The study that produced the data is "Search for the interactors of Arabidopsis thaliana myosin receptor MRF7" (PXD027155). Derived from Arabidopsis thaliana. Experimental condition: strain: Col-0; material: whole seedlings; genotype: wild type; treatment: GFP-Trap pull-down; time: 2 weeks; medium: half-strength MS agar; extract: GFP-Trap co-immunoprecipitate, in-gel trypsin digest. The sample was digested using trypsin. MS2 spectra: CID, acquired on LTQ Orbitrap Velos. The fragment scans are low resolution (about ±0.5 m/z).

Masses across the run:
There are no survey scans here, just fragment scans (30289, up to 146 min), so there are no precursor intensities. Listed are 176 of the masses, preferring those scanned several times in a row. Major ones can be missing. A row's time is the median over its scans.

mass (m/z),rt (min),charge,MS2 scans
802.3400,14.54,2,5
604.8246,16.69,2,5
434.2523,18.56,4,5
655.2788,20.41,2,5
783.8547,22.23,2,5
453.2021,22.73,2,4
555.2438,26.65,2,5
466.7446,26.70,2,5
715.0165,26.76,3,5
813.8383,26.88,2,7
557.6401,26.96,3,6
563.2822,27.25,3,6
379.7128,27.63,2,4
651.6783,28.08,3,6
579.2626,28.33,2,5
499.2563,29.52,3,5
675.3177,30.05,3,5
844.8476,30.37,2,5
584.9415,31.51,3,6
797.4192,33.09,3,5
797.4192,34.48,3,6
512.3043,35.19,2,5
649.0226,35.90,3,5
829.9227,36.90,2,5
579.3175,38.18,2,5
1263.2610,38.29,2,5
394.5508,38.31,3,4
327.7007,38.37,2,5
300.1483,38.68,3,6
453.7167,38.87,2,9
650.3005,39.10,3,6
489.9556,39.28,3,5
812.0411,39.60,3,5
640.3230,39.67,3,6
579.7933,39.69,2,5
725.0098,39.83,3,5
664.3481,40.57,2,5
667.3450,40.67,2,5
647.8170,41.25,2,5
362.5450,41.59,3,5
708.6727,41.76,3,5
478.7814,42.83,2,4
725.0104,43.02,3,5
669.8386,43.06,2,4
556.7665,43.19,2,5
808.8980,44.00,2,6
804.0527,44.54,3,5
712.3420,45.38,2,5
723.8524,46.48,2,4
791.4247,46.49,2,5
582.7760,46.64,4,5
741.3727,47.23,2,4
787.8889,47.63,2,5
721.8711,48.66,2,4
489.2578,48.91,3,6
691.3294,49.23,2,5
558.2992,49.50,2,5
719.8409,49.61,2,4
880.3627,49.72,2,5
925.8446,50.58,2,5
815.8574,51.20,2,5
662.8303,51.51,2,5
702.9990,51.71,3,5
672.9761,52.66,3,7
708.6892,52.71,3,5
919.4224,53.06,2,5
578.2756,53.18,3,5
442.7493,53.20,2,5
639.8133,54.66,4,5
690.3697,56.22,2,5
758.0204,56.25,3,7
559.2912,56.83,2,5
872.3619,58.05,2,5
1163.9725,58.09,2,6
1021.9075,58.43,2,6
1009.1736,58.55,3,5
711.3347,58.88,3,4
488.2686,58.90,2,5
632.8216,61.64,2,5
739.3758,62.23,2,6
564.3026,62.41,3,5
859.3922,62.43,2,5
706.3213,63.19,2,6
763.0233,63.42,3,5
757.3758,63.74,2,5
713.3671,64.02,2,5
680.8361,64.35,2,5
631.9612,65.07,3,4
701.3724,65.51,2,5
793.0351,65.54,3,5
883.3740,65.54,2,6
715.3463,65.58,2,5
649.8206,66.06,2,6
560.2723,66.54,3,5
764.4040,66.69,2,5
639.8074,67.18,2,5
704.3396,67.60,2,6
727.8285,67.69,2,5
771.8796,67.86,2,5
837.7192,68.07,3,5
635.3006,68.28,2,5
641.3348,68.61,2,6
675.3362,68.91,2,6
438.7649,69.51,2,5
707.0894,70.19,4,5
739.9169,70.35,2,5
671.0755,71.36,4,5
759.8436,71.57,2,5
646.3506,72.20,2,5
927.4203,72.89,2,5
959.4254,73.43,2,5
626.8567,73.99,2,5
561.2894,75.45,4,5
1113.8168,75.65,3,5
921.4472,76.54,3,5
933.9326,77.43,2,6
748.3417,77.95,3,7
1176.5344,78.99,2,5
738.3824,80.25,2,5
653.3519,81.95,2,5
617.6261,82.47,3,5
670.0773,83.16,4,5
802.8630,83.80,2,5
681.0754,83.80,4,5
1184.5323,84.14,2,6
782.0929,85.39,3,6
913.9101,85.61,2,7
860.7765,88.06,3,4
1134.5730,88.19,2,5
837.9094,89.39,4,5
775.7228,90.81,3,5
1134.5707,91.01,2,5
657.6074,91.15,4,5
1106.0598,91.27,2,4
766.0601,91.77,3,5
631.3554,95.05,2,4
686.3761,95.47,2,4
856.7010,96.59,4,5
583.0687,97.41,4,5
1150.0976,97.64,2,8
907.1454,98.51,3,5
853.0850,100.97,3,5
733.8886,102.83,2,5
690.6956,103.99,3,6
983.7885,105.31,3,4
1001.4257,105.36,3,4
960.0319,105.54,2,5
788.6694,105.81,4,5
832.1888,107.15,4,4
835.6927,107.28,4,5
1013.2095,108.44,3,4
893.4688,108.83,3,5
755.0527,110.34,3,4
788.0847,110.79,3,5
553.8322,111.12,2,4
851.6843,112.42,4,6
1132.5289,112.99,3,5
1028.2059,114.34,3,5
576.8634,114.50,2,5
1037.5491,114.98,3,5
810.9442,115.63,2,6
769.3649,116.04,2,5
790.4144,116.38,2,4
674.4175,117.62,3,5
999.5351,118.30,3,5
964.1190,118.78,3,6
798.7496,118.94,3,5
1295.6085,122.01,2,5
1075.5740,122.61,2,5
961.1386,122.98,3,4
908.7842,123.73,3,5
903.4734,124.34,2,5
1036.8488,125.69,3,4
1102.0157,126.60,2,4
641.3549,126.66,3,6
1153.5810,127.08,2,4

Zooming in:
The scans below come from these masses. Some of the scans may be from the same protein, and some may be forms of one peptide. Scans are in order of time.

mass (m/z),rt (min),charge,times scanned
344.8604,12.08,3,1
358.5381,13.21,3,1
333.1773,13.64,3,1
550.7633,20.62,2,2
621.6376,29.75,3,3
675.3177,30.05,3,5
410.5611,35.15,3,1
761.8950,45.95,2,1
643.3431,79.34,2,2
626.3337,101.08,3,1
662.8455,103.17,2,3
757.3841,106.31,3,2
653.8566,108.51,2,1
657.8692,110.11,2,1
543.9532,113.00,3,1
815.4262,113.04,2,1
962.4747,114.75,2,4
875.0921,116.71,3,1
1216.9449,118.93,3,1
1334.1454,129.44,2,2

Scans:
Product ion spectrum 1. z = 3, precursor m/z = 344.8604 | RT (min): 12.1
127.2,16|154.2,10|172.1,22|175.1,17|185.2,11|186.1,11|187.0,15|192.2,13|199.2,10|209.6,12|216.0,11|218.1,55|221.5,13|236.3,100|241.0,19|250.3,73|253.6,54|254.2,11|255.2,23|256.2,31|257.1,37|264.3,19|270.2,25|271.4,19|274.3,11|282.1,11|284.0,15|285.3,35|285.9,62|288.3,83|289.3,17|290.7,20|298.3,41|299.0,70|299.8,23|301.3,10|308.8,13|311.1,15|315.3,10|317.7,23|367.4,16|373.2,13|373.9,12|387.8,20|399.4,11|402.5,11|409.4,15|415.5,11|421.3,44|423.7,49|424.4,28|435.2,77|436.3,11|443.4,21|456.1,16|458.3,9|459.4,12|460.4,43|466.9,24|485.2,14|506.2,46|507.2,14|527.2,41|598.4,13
Peak identities: 175.1: y1, 288.3: y2, 435.2: y3, 218.1: y3^2, 506.2: y4, 253.6: y4^2, 317.7: y6^2, 460.4: y8^2, 270.2: b2, 527.2: b5, 264.3: b5^2, 598.4: b6, 373.2: b7^2 or y7-18^2, 436.3: y3+i, 507.2: y4+i
Call: IREGAAM[Oxidation]IR
Est. probability: 0.99
From: Pyridoxal 5'-phosphate synthase subunit PDX1.1 (PDX11, O80448) (or a close relative)

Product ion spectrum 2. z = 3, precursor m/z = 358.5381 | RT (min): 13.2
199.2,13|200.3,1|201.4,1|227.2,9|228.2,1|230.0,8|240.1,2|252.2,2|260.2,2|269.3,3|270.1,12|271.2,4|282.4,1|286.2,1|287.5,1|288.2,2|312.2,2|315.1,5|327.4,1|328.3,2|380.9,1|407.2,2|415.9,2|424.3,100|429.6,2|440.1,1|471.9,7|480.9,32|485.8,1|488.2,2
Peak identities: 424.3: y8^2, 480.9: y9^2, 227.2: b2, 471.9: y9-18^2, 199.2: a2, 270.1: y2-18 or b5-18^2
Call: LISNEAASIR
Est. probability: 0.90
From: hypothetical protein (AT9943_LOCUS21926, A0A7G2FHG5)

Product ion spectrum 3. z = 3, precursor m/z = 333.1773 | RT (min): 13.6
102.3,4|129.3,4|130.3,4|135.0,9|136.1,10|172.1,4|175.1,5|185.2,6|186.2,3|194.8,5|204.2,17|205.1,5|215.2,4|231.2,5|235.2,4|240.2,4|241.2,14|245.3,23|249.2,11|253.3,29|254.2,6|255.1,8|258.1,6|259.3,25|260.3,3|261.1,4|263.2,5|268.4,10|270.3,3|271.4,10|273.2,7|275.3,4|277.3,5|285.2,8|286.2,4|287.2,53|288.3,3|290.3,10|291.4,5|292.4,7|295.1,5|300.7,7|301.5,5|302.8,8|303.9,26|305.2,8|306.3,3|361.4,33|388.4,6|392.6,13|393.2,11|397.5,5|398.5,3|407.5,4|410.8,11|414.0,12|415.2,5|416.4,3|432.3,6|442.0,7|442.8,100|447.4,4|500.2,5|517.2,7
Peak identities: 175.1: y1, 303.9: y5^2, 361.4: y6^2, 442.8: y7^2, 249.2: a2, 136.1: imm. Y
Call: IYDVGM[Oxidation]KR
Est. probability: 0.99
From: Large ribosomal subunit protein uL16x (RPL10C, Q93W22) (or a close relative)

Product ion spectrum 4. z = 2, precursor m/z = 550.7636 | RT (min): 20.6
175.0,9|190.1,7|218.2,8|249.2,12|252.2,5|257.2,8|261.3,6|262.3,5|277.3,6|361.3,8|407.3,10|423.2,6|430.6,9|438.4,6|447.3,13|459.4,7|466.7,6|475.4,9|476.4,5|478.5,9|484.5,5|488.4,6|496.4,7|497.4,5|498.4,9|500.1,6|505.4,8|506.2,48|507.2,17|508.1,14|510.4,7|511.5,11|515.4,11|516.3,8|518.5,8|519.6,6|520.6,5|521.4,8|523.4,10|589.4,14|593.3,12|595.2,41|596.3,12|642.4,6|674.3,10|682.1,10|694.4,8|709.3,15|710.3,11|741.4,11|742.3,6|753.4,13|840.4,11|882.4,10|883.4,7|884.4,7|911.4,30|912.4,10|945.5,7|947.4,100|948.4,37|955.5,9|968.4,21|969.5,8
Peak identities: 190.1: y2, 508.1: y5, 595.2: y6, 694.4: y7, 407.3: b4, 506.2: b5, 593.3: b6, 753.4: b7, 840.4: b8, 911.4: b9, 968.4: b10, 945.5: y10-18, 488.4: b5-18, 507.2: b5+i, 596.3: y6+i, 912.4: b9+i, 969.5: b10+i
Call: HGIVVSC[Carbamidomethyl]SAGN
Est. probability: 0.99
From: Subtilisin-like protease SBT1.4 (SBT1.4, Q9LVJ1)

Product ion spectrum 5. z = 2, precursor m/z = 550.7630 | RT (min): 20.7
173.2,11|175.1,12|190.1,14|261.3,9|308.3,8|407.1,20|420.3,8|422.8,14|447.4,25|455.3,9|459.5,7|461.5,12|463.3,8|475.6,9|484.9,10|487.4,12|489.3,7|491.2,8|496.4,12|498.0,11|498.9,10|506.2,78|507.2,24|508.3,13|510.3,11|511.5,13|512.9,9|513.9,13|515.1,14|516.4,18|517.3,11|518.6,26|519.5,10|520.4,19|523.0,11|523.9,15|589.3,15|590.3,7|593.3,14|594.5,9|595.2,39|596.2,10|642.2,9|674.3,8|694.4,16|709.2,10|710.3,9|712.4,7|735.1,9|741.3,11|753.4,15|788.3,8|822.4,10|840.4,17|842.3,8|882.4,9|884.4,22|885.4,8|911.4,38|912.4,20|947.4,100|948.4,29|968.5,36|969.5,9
Same precursor as scan 4 and at about the same time. The peaks in common include scan 4's b6, b7, b8, b9, b10, y2, y6 and y7.
Peak identities: 190.1: y2, 595.2: y6, 694.4: y7, 308.3: b3, 407.1: b4, 506.2: b5, 593.3: b6, 753.4: b7, 840.4: b8, 911.4: b9, 968.5: b10, 491.2: y5-17, 489.3: b5-17, 822.4: b8-18, 507.2: b5+i, 596.2: y6+i, 912.4: b9+i, 969.5: b10+i
Call: HGIVVSC[Carbamidomethyl]SAGN
Est. probability: 0.99
From: Subtilisin-like protease SBT1.4 (SBT1.4, Q9LVJ1)

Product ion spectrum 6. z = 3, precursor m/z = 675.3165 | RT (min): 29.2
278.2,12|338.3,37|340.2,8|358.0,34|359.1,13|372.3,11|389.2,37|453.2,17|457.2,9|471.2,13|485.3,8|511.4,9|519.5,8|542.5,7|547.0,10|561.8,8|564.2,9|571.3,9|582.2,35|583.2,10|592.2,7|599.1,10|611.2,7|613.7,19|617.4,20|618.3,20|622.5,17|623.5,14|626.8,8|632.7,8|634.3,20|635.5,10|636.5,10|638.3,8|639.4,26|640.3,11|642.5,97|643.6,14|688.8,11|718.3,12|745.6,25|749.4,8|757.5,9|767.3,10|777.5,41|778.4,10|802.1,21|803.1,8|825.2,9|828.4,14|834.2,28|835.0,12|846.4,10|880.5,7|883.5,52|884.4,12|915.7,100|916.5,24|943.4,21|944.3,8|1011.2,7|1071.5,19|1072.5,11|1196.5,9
Peak identities: 749.4: y5, 1196.5: y9, 599.1: y9^2, 634.3: y10^2, 457.2: y11^3, 777.5: y13^2, 834.2: y14^2, 915.7: y15^2, 358.0: b3, 471.2: b4, 757.5: b7, 828.4: b8, 340.2: b3-18, 453.2: b4-18
Call: GHYLNATAGTC[Carbamidomethyl]EE[Carbamidomethyl]M[Oxidation]IKR
Est. probability: 0.30
Alternative assignments: something else - 0.70
From: Ribulose bisphosphate carboxylase large chain (rbcL, O03042) (or a close relative), if the peptide is right

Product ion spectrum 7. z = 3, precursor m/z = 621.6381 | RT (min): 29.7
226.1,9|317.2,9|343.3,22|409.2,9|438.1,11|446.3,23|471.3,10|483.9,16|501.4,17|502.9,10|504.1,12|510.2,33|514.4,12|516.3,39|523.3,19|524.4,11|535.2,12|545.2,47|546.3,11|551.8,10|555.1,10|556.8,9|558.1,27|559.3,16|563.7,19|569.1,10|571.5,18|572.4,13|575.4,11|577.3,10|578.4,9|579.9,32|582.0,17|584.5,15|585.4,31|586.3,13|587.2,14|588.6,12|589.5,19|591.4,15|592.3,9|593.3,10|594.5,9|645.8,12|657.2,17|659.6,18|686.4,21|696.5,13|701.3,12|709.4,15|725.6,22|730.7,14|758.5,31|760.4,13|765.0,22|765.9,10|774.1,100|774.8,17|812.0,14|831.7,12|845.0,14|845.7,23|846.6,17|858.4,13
Peak identities: 446.3: y4, 545.2: y5, 701.3: y7, 758.5: y8, 725.6: y14^2, 774.1: y15^2, 516.3: y15^3, 831.7: y16^2, 317.2: b3, 858.4: b8, 510.2: b9^2, 582.0: b11^2, 709.4: b14^2, 845.0: b17^2, 546.3: y5+i
Call: SNDPHGLHC[Carbamidomethyl]SGGVVLASR
Est. probability: 0.99
From: V-type proton ATPase subunit E1 (VHA-E1, Q39258)

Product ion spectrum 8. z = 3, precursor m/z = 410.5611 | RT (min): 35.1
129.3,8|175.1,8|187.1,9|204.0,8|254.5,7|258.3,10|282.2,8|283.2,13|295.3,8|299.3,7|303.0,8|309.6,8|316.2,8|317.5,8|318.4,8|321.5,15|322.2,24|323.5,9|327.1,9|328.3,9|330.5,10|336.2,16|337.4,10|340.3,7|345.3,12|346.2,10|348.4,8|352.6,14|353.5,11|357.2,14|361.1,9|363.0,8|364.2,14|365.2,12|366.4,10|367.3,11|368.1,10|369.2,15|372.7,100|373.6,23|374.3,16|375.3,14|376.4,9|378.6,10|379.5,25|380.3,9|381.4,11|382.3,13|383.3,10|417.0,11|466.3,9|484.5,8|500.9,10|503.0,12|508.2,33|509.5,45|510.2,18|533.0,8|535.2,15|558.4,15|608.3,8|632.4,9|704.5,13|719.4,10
Peak identities: 175.1: y1, 322.2: y2, 508.2: y4, 417.0: y7^2, 466.3: y8^2, 509.5: y9^2, 340.3: y9^3, 558.4: y10^2, 372.7: y10^3, 299.3: b3, 295.3: y5-18^2, 704.5: y6 or b7-18
Call: NPSVKPVDAFR
Est. probability: 0.99
From: soluble epoxide hydrolase (At4g02340, A0A178V3C7)

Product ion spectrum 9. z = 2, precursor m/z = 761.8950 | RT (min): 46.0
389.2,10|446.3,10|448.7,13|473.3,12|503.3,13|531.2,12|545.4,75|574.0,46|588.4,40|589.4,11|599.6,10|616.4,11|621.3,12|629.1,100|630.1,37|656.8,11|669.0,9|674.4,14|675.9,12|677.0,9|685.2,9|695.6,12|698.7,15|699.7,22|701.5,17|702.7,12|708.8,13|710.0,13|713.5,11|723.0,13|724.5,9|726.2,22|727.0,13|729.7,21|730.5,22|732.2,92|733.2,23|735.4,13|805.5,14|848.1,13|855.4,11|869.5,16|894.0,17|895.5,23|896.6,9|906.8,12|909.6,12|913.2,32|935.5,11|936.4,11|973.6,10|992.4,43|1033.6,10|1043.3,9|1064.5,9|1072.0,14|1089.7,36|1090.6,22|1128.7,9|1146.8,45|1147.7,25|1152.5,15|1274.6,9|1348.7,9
Peak identities: 588.4: y4, 701.5: y5, 895.5: y7, 992.4: y8, 1089.7: y9, 545.4: y9^2, 1146.8: y10, 574.0: y10^2, 1274.6: y11, 935.5: b9, 1348.7: b12, 629.1: y11-18^2, 503.3: a5, 589.4: y4+i, 896.6: y7+i, 1090.6: y9+i, 1147.7: y10+i
Call: TFQGPPHGIQVE[Carbamidomethyl]R
Est. probability: 0.65
Alternative assignments: TFQGPPH[Carbamidomethyl]GIQVER - 0.05; something else - 0.30
From: Ribulose bisphosphate carboxylase large chain (rbcL, O03042), if the peptide is right

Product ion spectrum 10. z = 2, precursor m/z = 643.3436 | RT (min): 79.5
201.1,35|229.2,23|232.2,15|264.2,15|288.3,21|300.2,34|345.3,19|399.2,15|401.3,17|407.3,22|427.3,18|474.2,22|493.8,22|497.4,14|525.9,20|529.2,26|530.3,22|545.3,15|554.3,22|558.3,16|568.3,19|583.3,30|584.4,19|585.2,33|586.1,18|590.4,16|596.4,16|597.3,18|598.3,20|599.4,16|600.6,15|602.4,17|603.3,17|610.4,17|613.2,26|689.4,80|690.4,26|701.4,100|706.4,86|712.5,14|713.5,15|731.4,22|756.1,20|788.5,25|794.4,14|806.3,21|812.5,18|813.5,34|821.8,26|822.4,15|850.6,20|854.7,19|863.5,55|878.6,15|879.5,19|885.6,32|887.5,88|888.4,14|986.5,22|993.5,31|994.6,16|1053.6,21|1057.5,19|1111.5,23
Peak identities: 288.3: y2, 401.3: y3, 701.4: y6, 887.5: y7, 986.5: y8, 493.8: y8^2, 1057.5: y9, 529.2: y9^2, 229.2: b2, 300.2: b3, 399.2: b4, 585.2: b5, 1111.5: b10, 201.1: a2, 888.4: y7+i
Call: DLAVE[Carbamidomethyl]GNEIIR
Est. probability: 0.75
Alternative assignments: something else - 0.25
From: Ribulose bisphosphate carboxylase large chain (rbcL, O03042), if the peptide is right

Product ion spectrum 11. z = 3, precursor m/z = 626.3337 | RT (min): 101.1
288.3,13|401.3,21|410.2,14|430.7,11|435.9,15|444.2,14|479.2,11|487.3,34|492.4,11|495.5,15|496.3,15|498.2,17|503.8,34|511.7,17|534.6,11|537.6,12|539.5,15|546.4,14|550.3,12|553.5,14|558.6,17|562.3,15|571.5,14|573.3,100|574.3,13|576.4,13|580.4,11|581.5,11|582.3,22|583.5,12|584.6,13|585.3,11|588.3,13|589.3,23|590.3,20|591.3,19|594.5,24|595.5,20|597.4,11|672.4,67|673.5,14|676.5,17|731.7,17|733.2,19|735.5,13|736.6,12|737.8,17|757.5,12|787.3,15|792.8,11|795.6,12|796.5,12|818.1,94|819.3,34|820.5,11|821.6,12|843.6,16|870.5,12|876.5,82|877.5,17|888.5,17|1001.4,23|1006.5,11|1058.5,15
Peak identities: 288.3: y2, 401.3: y3, 573.3: y4, 672.4: y5, 819.3: y6, 876.5: y7, 495.5: y8^2, 589.3: y10^2, 818.1: y14^2, 787.3: b7, 888.5: b8, 1001.4: b9, 1058.5: b10, 795.6: b14^2, 492.4: b9-18^2, 574.3: y4+i, 673.5: y5+i, 820.5: y6+i, 877.5: y7+i
Call: LEGDRESTLGFVD[Carbamidomethyl]LLR
Est. probability: 0.75
Alternative assignments: something else - 0.25
From: Ribulose bisphosphate carboxylase large chain (rbcL, O03042), if the peptide is right

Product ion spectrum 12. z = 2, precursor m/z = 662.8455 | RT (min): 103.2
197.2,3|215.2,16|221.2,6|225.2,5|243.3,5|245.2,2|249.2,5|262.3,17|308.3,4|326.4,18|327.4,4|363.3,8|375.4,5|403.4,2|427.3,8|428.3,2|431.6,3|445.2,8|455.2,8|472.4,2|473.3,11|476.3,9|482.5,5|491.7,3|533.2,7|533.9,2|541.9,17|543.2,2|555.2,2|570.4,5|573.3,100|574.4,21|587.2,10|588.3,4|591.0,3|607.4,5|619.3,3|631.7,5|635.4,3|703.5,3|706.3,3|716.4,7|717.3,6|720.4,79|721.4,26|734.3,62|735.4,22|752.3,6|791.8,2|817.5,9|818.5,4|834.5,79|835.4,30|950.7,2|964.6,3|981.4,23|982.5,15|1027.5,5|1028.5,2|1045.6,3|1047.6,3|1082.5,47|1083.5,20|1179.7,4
Peak identities: 262.3: y2, 375.4: y3, 476.3: y4, 573.3: y5, 720.4: y6, 834.5: y7, 981.4: y8, 1082.5: y9, 541.9: y9^2, 243.3: b2, 752.3: b6, 245.2: y2-17, 555.2: y5-18, 817.5: y7-17, 964.6: y8-17, 225.2: b2-18, 326.4: b3-18, 473.3: b4-18, 587.2: b5-18, 734.3: b6-18, 1045.6: b9-18, 215.2: a2, 574.4: y5+i, 721.4: y6+i, 818.5: y7-17+i, 835.4: y7+i, 982.5: y8+i, 1083.5: y9+i
Call: EITFNFPTIDK
Est. probability: 0.99
From: Ribulose bisphosphate carboxylase large chain (rbcL, O03042)

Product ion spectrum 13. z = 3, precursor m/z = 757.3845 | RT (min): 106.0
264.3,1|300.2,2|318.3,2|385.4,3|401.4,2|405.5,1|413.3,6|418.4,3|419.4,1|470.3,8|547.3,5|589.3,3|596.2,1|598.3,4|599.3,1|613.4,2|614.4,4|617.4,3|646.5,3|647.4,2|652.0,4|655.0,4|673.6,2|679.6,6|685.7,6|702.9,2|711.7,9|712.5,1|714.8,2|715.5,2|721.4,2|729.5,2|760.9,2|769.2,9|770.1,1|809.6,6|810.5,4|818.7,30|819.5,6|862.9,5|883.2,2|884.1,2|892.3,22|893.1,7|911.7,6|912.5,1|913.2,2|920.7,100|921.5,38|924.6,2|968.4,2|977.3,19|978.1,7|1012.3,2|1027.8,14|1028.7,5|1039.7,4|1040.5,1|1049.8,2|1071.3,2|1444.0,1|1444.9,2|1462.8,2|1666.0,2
Peak identities: 418.4: y3, 547.3: y4, 646.5: y5, 809.6: y6, 1039.7: y8, 598.3: y9^2, 655.0: y10^2, 711.7: y11^2, 769.2: y12^2, 818.7: y13^2, 892.3: y14^2, 920.7: y15^2, 614.4: y15^3, 977.3: y16^2, 652.0: y16^3, 1027.8: y17^2, 685.7: y17^3, 1071.3: y18^2, 714.8: y18^3, 862.9: b15^2, 911.7: y15-18^2, 300.2: b3-18, 413.3: b4-18, 470.3: b5-18, 617.4: b6-18, 810.5: y6+i, 1040.5: y8+i
Call: ESTLGFVDLLRDDYVEKDR
Est. probability: 0.99
From: Ribulose bisphosphate carboxylase large chain (rbcL, O03042)

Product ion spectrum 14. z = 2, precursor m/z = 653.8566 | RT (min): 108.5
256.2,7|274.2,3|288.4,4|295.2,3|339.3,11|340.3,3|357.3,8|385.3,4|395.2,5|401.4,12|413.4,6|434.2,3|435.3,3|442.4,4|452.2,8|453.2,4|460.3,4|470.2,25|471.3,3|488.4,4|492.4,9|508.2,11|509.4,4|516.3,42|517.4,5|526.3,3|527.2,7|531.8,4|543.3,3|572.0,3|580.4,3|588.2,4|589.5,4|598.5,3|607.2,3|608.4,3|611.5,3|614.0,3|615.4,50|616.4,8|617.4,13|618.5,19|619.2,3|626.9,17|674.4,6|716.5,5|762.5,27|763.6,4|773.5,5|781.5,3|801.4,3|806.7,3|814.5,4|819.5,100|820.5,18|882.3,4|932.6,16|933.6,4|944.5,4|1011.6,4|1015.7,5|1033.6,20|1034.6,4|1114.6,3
Peak identities: 401.4: y3, 516.3: y4, 615.4: y5, 762.5: y6, 819.5: y7, 932.6: y8, 1033.6: y9, 274.2: b2, 488.4: b4, 1015.7: y9-18, 256.2: b2-18, 357.3: b3-18, 470.2: b4-18, 527.2: b5-18, 674.4: b6-18, 773.5: b7-18, 1114.6: b10-18, 460.3: a4, 471.3: b4-18+i, 616.4: y5+i, 763.6: y6+i, 820.5: y7+i, 933.6: y8+i, 1034.6: y9+i
Call: E[Carbamidomethyl]STLGFVDLLR
Est. probability: 0.50
Alternative assignments: [Carbamidomethyl]-ESTLGFVDLLR - 0.20; something else - 0.30
From: Ribulose bisphosphate carboxylase large chain (rbcL, O03042), if the peptide is right

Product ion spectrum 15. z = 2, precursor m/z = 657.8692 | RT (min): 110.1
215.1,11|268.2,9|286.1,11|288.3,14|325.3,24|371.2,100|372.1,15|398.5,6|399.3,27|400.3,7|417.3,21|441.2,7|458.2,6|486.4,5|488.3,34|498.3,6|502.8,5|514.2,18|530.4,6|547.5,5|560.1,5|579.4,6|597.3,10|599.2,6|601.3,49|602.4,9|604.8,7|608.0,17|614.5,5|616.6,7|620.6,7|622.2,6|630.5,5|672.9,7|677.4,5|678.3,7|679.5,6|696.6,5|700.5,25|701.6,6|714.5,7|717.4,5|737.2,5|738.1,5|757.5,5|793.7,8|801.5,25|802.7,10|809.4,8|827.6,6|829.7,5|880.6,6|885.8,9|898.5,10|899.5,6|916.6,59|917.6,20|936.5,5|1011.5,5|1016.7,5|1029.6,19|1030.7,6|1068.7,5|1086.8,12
Peak identities: 488.3: y4, 898.5: y8, 514.2: y9^2, 417.3: b4, 530.4: b5, 827.6: b8, 880.6: y8-18, 399.3: b4-18, 809.4: b8-18, 288.3: y2 or b3, 601.3: y5 or b6, 400.3: b4-18+i, 899.5: y8+i
Call: GDDEIAILSLLR
Est. probability: 0.99
From: Shewanella-like protein phosphatase 1 (SLP1, Q8L774)

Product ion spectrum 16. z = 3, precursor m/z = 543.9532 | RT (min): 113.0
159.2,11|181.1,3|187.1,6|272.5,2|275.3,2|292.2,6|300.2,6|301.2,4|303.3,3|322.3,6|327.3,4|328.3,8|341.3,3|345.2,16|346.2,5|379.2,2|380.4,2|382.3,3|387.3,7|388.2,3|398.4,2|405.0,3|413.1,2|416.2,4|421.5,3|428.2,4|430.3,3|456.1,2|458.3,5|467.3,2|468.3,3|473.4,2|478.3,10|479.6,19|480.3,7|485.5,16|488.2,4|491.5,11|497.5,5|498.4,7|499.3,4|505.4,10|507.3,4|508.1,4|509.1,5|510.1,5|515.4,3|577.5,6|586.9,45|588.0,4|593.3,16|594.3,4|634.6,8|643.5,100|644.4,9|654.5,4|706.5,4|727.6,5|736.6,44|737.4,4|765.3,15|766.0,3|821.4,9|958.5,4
Peak identities: 322.3: y2, 478.3: y4, 593.3: y5, 706.5: y6, 821.4: y7, 958.5: y8, 479.6: y8^2, 586.9: y10^2, 643.5: y11^2, 736.6: y12^2, 491.5: y12^3, 765.3: y13^2, 345.2: b3, 458.3: b4, 594.3: y5+i
Call: TGWLTLHDLDGVFR
Est. probability: 0.99
From: Cystine lyase CORI3 (CORI3, Q9SUR6)

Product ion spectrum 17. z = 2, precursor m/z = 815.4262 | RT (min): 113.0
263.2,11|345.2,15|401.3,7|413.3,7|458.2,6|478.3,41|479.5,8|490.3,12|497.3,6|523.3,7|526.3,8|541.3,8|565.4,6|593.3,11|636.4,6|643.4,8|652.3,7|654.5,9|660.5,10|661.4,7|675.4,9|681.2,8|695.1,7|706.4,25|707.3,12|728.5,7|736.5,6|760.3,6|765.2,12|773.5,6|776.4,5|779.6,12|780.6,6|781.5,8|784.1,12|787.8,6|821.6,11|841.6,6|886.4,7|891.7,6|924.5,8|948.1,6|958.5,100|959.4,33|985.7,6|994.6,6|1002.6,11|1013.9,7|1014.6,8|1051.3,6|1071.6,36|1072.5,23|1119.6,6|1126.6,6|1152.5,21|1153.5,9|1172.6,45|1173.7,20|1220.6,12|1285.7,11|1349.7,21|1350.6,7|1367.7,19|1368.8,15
Same neutral mass as scan 16, at another charge and at about the same time. Recurring here: that scan's y4, y5, y6, y7, y8, y11^2, y12^2 and y13^2.
Peak identities: 478.3: y4, 593.3: y5, 706.4: y6, 821.6: y7, 958.5: y8, 1071.6: y9, 1172.6: y10, 1285.7: y11, 643.4: y11^2, 736.5: y12^2, 765.2: y13^2, 345.2: b3, 458.2: b4, 924.5: b8, 1152.5: b10, 541.3: b5-18, 654.5: b6-18, 781.5: a7, 707.3: y6+i, 959.4: y8+i, 1072.5: y9+i, 1153.5: b10+i, 1173.7: y10+i
Call: TGWLTLHDLDGVFR
Est. probability: 0.99
From: Cystine lyase CORI3 (CORI3, Q9SUR6)

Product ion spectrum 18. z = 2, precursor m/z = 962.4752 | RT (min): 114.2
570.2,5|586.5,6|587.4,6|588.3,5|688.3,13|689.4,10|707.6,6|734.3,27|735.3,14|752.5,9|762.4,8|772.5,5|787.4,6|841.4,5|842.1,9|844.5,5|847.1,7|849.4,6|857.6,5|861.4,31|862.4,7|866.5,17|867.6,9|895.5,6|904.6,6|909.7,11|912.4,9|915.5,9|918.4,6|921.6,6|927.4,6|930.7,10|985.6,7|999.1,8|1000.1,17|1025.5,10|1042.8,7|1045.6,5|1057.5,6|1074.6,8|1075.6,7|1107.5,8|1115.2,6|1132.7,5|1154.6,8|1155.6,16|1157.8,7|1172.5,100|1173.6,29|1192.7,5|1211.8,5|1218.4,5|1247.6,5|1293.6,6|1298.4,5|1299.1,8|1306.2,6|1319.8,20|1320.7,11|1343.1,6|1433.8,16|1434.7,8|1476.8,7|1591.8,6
Against scan 12, this peptide measures about 599.26 Da heavier. The peaks in common include that scan's b6. Moved by the same mass: that scan's y2 to 861.4 (y7 here), y5 to 1172.5 (y10 here), y6 to 1319.8 (y11 here), y7 to 1433.8 (y12 here).
Peak identities: 689.4: y6, 861.4: y7, 1172.5: y10, 1319.8: y11, 1433.8: y12, 752.5: b6, 849.4: b7, 1476.8: b12, 1591.8: b13, 844.5: y7-17, 1057.5: y9-18, 1154.6: y10-18, 1155.6: y10-17, 734.3: b6-18, 1045.6: b9-18, 862.4: y7+i, 1173.6: y10+i, 1320.7: y11+i, 1434.7: y12+i
Call: EITFNFPTID[Carbamidomethyl]KLDGQE
Est. probability: 0.70
Alternative assignments: something else - 0.30
From: Ribulose bisphosphate carboxylase large chain (rbcL, O03042), if the peptide is right

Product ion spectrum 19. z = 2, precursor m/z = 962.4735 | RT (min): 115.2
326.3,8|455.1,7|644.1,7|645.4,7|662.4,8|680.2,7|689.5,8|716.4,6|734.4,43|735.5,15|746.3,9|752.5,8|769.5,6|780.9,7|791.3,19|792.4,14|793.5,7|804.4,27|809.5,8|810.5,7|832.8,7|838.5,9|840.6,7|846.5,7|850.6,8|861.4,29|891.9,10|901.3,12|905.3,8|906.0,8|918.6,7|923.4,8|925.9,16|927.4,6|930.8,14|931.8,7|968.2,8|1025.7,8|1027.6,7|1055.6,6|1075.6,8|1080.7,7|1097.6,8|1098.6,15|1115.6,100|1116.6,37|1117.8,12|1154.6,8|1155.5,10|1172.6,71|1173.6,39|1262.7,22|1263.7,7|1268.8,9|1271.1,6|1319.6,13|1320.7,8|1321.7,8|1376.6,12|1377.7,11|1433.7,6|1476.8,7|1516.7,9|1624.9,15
Peak identities: 804.4: y7, 1115.6: y10, 1262.7: y11, 1376.6: y12, 1624.9: y14, 662.4: b5, 809.5: b6, 1476.8: b12, 1097.6: y10-18, 1098.6: y10-17, 645.4: b5-17, 791.3: b6-18, 1116.6: y10+i, 1263.7: y11+i, 1377.7: y12+i
Call: E[Carbamidomethyl]ITFNFPTIDKLDGQE
Est. probability: 0.50
Alternative assignments: [Carbamidomethyl]-EITFNFPTIDKLDGQE - 0.10; something else - 0.40
From: Ribulose bisphosphate carboxylase large chain (rbcL, O03042), if the peptide is right

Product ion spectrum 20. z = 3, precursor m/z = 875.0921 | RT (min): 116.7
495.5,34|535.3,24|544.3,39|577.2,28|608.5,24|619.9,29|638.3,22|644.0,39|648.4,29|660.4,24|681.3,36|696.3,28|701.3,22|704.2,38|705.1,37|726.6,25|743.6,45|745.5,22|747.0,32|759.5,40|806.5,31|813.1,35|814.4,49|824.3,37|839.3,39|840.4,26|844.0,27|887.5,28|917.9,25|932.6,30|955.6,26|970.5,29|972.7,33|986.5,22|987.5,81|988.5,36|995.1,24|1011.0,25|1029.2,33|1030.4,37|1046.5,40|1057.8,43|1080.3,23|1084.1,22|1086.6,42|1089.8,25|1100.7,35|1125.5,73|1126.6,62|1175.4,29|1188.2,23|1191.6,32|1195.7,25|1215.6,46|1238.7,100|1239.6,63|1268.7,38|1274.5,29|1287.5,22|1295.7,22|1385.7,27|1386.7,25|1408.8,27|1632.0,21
Peak identities: 696.3: y6, 1125.5: y10, 1238.7: y11, 619.9: y11^2, 1408.8: y13, 1089.8: y20^2, 987.5: b8, 1086.6: b9, 1215.6: b10, 608.5: b10^2, 644.0: b11^2, 1385.7: b12, 1029.2: b18^2, 1175.4: b20^2, 660.4: y12-18^2, 970.5: b8-17, 955.6: b17-18^2, 988.5: b8+i, 1126.6: y10+i, 1239.6: y11+i, 1386.7: b12+i
Call: C[Carbamidomethyl]REE[Methyl]DLGLVEAVLDDAKEEYAGK
Est. probability: 0.30
Alternative assignments: C[Carbamidomethyl]REED[Methyl]LGLVEAVLDDAKEEYAGK - 0.30; C[Carbamidomethyl]RE[Methyl]EDLGLVEAVLDDAKEEYAGK - 0.25; something else - 0.15
From: V-type proton ATPase subunit E1 (VHA-E1, Q39258)

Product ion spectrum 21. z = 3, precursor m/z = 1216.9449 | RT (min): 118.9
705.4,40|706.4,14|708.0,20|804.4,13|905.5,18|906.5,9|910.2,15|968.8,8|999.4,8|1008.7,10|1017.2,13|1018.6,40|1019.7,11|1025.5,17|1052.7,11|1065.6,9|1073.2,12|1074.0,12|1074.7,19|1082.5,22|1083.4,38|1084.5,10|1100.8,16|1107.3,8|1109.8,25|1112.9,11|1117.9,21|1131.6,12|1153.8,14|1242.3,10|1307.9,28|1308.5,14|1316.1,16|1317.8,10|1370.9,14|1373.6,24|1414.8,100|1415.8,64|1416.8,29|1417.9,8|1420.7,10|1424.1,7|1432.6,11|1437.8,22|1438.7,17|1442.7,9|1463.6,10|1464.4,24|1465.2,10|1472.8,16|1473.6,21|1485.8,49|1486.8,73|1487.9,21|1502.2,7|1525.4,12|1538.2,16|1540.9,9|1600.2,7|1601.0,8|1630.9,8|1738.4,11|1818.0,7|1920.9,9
Peak identities: 705.4: y7, 804.4: y8, 905.5: y9, 1018.6: y10, 1131.6: y11, 1317.8: y12, 1414.8: y13, 708.0: y13^2, 1485.8: y14, 1437.8: b15, 968.8: b20^2, 1117.9: b23^2, 1316.1: b26^2, 1472.8: b29^2, 1630.9: b33^2, 1420.7: b15-17, 1818.0: b19-18, 1017.2: b21-18^2, 1082.5: b11 or b22^2, 706.4: y7+i, 906.5: y9+i, 1019.7: y10+i, 1415.8: y13+i, 1438.7: b15+i
Call: HGIVVSC[Carbamidomethyl]SAGNSGPNPETATNIAPWILTVGASTVDR
Est. probability: 0.90
From: Subtilisin-like protease SBT1.4 (SBT1.4, Q9LVJ1)

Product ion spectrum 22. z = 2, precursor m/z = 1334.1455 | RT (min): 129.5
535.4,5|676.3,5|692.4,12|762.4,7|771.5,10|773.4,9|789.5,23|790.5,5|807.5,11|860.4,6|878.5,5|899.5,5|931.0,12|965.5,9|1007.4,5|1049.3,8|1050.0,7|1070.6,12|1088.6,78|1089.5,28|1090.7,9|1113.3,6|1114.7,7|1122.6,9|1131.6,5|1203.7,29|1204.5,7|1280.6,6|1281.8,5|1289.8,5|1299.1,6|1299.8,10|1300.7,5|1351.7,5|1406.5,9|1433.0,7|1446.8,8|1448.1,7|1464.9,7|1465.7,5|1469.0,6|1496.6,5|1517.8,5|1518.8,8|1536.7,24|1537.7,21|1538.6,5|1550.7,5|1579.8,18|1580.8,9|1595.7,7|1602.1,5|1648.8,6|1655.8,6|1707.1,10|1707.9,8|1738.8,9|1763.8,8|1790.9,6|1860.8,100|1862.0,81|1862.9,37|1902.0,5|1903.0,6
Peak identities: 878.5: y9, 1088.6: y11, 1203.7: y12, 1536.7: y14, 1707.1: y16, 1763.8: y17, 1860.8: y18, 931.0: y18^2, 807.5: b8, 1131.6: b12, 1464.9: b14, 1579.8: b15, 860.4: y9-18, 1070.6: y11-18, 1518.8: y14-18, 789.5: b8-18, 1299.8: b13-18, 1446.8: b14-18, 1289.8: a13, 1648.8: a16, 790.5: b8-18+i, 1089.5: y11+i, 1204.5: y12+i, 1300.7: b13-18+i, 1537.7: y14+i, 1580.8: b15+i, 1707.9: y16+i, 1862.0: y18+i
Call: LTGTDVGYPGGLWFDPLGW[Dioxidation]GSGSPAK
Est. probability: 0.35
Alternative assignments: something else - 0.65
From: Photosystem I chlorophyll a/b-binding protein 2, chloroplastic (LHCA2, Q9SYW8), if the peptide is right

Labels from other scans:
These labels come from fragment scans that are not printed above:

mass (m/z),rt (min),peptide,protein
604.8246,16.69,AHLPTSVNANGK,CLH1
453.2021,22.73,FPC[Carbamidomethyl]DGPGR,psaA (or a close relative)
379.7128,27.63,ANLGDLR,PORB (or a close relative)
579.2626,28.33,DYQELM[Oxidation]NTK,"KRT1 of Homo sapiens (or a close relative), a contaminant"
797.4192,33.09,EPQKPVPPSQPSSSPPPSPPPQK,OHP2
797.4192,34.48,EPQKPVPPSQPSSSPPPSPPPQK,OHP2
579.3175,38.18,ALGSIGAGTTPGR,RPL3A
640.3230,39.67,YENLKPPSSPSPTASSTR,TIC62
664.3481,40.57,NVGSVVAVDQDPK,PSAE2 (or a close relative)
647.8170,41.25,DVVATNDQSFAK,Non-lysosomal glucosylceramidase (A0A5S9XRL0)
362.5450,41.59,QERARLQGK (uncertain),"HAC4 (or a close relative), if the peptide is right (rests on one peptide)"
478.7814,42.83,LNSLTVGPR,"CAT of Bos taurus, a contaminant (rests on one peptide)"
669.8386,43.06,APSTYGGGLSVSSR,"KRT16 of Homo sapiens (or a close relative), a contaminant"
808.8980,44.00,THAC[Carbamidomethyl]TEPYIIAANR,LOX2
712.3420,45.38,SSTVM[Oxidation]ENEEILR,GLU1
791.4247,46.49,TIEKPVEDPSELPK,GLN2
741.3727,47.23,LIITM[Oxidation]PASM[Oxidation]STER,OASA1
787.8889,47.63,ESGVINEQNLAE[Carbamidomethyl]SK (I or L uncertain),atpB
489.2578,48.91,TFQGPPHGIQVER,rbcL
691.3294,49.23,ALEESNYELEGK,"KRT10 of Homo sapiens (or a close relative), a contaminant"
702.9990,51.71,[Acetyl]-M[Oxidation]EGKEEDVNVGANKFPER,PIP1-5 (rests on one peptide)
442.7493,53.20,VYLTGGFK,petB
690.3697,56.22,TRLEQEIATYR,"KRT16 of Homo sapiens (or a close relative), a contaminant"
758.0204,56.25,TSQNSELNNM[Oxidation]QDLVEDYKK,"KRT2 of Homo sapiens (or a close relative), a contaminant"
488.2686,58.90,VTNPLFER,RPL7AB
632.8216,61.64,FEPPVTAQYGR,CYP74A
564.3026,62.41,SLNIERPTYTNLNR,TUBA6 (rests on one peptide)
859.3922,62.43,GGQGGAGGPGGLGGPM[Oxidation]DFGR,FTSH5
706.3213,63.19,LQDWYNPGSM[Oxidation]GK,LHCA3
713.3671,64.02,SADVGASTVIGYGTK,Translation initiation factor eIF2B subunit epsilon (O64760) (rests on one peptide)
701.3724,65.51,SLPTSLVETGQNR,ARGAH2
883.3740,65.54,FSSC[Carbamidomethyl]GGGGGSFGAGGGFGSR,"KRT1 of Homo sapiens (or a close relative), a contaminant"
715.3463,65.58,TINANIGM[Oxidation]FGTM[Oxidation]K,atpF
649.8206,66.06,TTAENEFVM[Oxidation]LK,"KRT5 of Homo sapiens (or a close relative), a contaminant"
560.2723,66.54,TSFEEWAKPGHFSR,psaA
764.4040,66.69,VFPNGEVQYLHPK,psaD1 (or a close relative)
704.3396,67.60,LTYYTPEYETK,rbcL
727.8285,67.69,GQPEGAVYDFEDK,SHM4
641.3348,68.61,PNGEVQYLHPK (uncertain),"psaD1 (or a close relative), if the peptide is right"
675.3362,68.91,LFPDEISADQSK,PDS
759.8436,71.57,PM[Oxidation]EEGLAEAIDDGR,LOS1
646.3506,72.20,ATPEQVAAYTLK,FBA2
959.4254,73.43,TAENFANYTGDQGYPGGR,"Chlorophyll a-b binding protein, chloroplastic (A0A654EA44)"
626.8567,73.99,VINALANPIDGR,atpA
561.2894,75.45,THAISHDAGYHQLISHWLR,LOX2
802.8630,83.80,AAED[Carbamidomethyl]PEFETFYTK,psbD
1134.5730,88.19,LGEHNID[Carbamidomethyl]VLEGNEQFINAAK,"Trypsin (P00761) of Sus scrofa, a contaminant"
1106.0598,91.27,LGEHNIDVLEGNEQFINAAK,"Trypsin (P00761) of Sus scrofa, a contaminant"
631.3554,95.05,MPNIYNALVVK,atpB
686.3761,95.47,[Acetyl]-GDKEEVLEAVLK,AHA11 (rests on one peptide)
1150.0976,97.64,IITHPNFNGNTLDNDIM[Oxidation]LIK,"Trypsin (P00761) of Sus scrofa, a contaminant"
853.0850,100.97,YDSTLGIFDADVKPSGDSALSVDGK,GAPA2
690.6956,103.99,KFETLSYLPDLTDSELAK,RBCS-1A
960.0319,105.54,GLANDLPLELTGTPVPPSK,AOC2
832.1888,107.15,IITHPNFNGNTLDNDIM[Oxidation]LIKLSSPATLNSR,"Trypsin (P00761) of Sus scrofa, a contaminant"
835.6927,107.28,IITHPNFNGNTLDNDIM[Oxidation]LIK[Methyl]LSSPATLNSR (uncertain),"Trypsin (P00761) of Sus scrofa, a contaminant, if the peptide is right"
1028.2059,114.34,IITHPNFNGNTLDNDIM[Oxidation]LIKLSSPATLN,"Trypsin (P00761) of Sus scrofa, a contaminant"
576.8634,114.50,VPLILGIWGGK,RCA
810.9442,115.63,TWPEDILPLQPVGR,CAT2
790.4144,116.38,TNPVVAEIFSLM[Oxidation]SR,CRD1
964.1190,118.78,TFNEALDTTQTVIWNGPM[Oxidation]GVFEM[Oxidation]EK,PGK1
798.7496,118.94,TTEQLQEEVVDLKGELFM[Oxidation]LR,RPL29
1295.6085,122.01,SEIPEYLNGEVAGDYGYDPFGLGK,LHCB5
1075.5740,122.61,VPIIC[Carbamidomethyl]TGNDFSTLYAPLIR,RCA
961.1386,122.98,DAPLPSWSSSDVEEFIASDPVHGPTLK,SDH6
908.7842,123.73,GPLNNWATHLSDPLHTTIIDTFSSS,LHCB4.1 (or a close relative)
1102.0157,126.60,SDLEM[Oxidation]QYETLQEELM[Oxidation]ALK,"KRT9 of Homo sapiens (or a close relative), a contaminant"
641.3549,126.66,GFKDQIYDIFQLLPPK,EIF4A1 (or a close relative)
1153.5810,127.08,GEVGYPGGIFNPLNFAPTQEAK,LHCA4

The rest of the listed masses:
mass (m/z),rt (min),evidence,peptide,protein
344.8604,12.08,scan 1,IREGAAM[Oxidation]IR,PDX11 (or a close relative)
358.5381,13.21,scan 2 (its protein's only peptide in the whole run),LISNEAASIR,hypothetical protein (A0A7G2FHG5) (rests on one peptide)
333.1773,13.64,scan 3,IYDVGM[Oxidation]KR,RPL10C (or a close relative)
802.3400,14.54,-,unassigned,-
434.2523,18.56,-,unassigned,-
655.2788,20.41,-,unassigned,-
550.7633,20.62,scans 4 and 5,HGIVVSC[Carbamidomethyl]SAGN,SBT1.4
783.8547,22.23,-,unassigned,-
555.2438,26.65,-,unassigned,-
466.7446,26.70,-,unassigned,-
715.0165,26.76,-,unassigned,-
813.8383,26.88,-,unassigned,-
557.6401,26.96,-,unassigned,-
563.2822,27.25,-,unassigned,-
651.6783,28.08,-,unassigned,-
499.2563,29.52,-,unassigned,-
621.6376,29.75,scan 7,SNDPHGLHC[Carbamidomethyl]SGGVVLASR,VHA-E1
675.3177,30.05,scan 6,GHYLNATAGTC[Carbamidomethyl]EE[Carbamidomethyl]M[Oxidation]IKR (only a guess),"rbcL (or a close relative), if the peptide is right"
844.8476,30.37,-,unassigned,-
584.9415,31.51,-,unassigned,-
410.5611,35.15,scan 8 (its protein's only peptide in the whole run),NPSVKPVDAFR,soluble epoxide hydrolase (A0A178V3C7) (rests on one peptide)
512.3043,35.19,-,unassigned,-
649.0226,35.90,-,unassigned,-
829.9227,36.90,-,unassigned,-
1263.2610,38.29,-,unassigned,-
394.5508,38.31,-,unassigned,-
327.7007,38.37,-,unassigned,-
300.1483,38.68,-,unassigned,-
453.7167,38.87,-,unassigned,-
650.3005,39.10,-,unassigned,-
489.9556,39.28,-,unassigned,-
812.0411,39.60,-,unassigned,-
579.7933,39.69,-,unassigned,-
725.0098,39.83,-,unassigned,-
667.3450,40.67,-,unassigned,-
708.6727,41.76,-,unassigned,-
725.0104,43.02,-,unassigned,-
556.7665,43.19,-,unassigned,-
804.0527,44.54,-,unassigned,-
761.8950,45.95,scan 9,TFQGPPHGIQVE[Carbamidomethyl]R (uncertain),"rbcL, if the peptide is right"
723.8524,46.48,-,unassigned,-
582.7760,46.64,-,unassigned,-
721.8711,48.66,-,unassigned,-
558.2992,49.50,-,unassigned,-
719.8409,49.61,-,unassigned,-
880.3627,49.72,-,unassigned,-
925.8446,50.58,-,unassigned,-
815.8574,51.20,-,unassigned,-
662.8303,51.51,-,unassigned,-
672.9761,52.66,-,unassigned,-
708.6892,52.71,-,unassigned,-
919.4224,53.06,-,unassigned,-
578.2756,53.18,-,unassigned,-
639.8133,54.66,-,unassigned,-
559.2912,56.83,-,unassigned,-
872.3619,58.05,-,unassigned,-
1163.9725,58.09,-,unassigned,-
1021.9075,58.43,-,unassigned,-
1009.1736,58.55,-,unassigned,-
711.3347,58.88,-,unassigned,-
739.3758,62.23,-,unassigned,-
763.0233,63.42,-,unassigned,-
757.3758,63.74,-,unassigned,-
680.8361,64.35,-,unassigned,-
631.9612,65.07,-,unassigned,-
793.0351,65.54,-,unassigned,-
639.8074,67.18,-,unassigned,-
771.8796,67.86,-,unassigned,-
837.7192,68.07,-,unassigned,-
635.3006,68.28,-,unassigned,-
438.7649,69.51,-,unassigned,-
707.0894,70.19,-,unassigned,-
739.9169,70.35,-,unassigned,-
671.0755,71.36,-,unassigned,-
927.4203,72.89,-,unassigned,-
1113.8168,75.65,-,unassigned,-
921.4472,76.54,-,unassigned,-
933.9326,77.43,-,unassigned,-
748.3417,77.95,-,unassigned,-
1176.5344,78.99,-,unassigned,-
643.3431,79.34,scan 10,DLAVE[Carbamidomethyl]GNEIIR (uncertain),"rbcL, if the peptide is right"
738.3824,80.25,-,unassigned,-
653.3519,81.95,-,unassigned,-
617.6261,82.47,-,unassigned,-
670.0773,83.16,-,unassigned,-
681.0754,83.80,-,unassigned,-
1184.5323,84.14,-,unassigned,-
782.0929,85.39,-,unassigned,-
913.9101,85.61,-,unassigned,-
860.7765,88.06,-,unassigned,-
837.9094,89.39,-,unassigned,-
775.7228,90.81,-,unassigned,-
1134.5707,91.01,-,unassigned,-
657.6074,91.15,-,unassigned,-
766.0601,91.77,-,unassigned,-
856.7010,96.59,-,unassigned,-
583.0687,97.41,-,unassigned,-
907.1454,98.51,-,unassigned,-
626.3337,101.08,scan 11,LEGDRESTLGFVD[Carbamidomethyl]LLR (uncertain),"rbcL, if the peptide is right"
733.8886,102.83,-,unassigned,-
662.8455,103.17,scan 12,EITFNFPTIDK,rbcL
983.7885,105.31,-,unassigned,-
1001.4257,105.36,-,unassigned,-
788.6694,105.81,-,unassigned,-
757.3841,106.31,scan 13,ESTLGFVDLLRDDYVEKDR,rbcL
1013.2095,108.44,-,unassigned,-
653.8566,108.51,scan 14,E[Carbamidomethyl]STLGFVDLLR (only a guess),"rbcL, if the peptide is right"
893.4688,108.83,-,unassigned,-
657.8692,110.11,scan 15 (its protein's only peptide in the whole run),GDDEIAILSLLR,SLP1 (rests on one peptide)
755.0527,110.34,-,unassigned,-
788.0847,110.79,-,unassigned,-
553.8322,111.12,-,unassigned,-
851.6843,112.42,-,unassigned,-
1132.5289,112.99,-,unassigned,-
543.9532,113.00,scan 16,TGWLTLHDLDGVFR,CORI3
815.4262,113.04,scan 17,TGWLTLHDLDGVFR,CORI3
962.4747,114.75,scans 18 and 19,EITFNFPTID[Carbamidomethyl]KLDGQE (uncertain),"rbcL, if the peptide is right"
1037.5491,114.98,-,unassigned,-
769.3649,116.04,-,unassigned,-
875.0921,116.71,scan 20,C[Carbamidomethyl]REE[Methyl]DLGLVEAVLDDAKEEYAGK (site uncertain),VHA-E1
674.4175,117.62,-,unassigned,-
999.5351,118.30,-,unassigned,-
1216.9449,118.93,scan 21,HGIVVSC[Carbamidomethyl]SAGNSGPNPETATNIAPWILTVGASTVDR,SBT1.4
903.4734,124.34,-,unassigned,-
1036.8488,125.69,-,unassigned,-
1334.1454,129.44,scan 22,LTGTDVGYPGGLWFDPLGW[Dioxidation]GSGSPAK (only a guess),"LHCA2, if the peptide is right"

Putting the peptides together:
- Scans 4, 5 and 21: 2 peptides of Subtilisin-like protease SBT1.4 (SBT1.4, Q9LVJ1). These scans cover residues 311-346 of its 777 residues.
- Scans 7 and 20: 2 peptides of V-type proton ATPase subunit E1 (VHA-E1, Q39258). These scans cover residues 134-156 and 178-195 of its 230 residues.
- Scans 12 and 13: 2 peptides of Ribulose bisphosphate carboxylase large chain (rbcL, O03042). These scans cover residues 340-358 and 464-474 of its 479 residues. Scans 6, 9, 10, 11, 14, 18 and 19 may belong here too.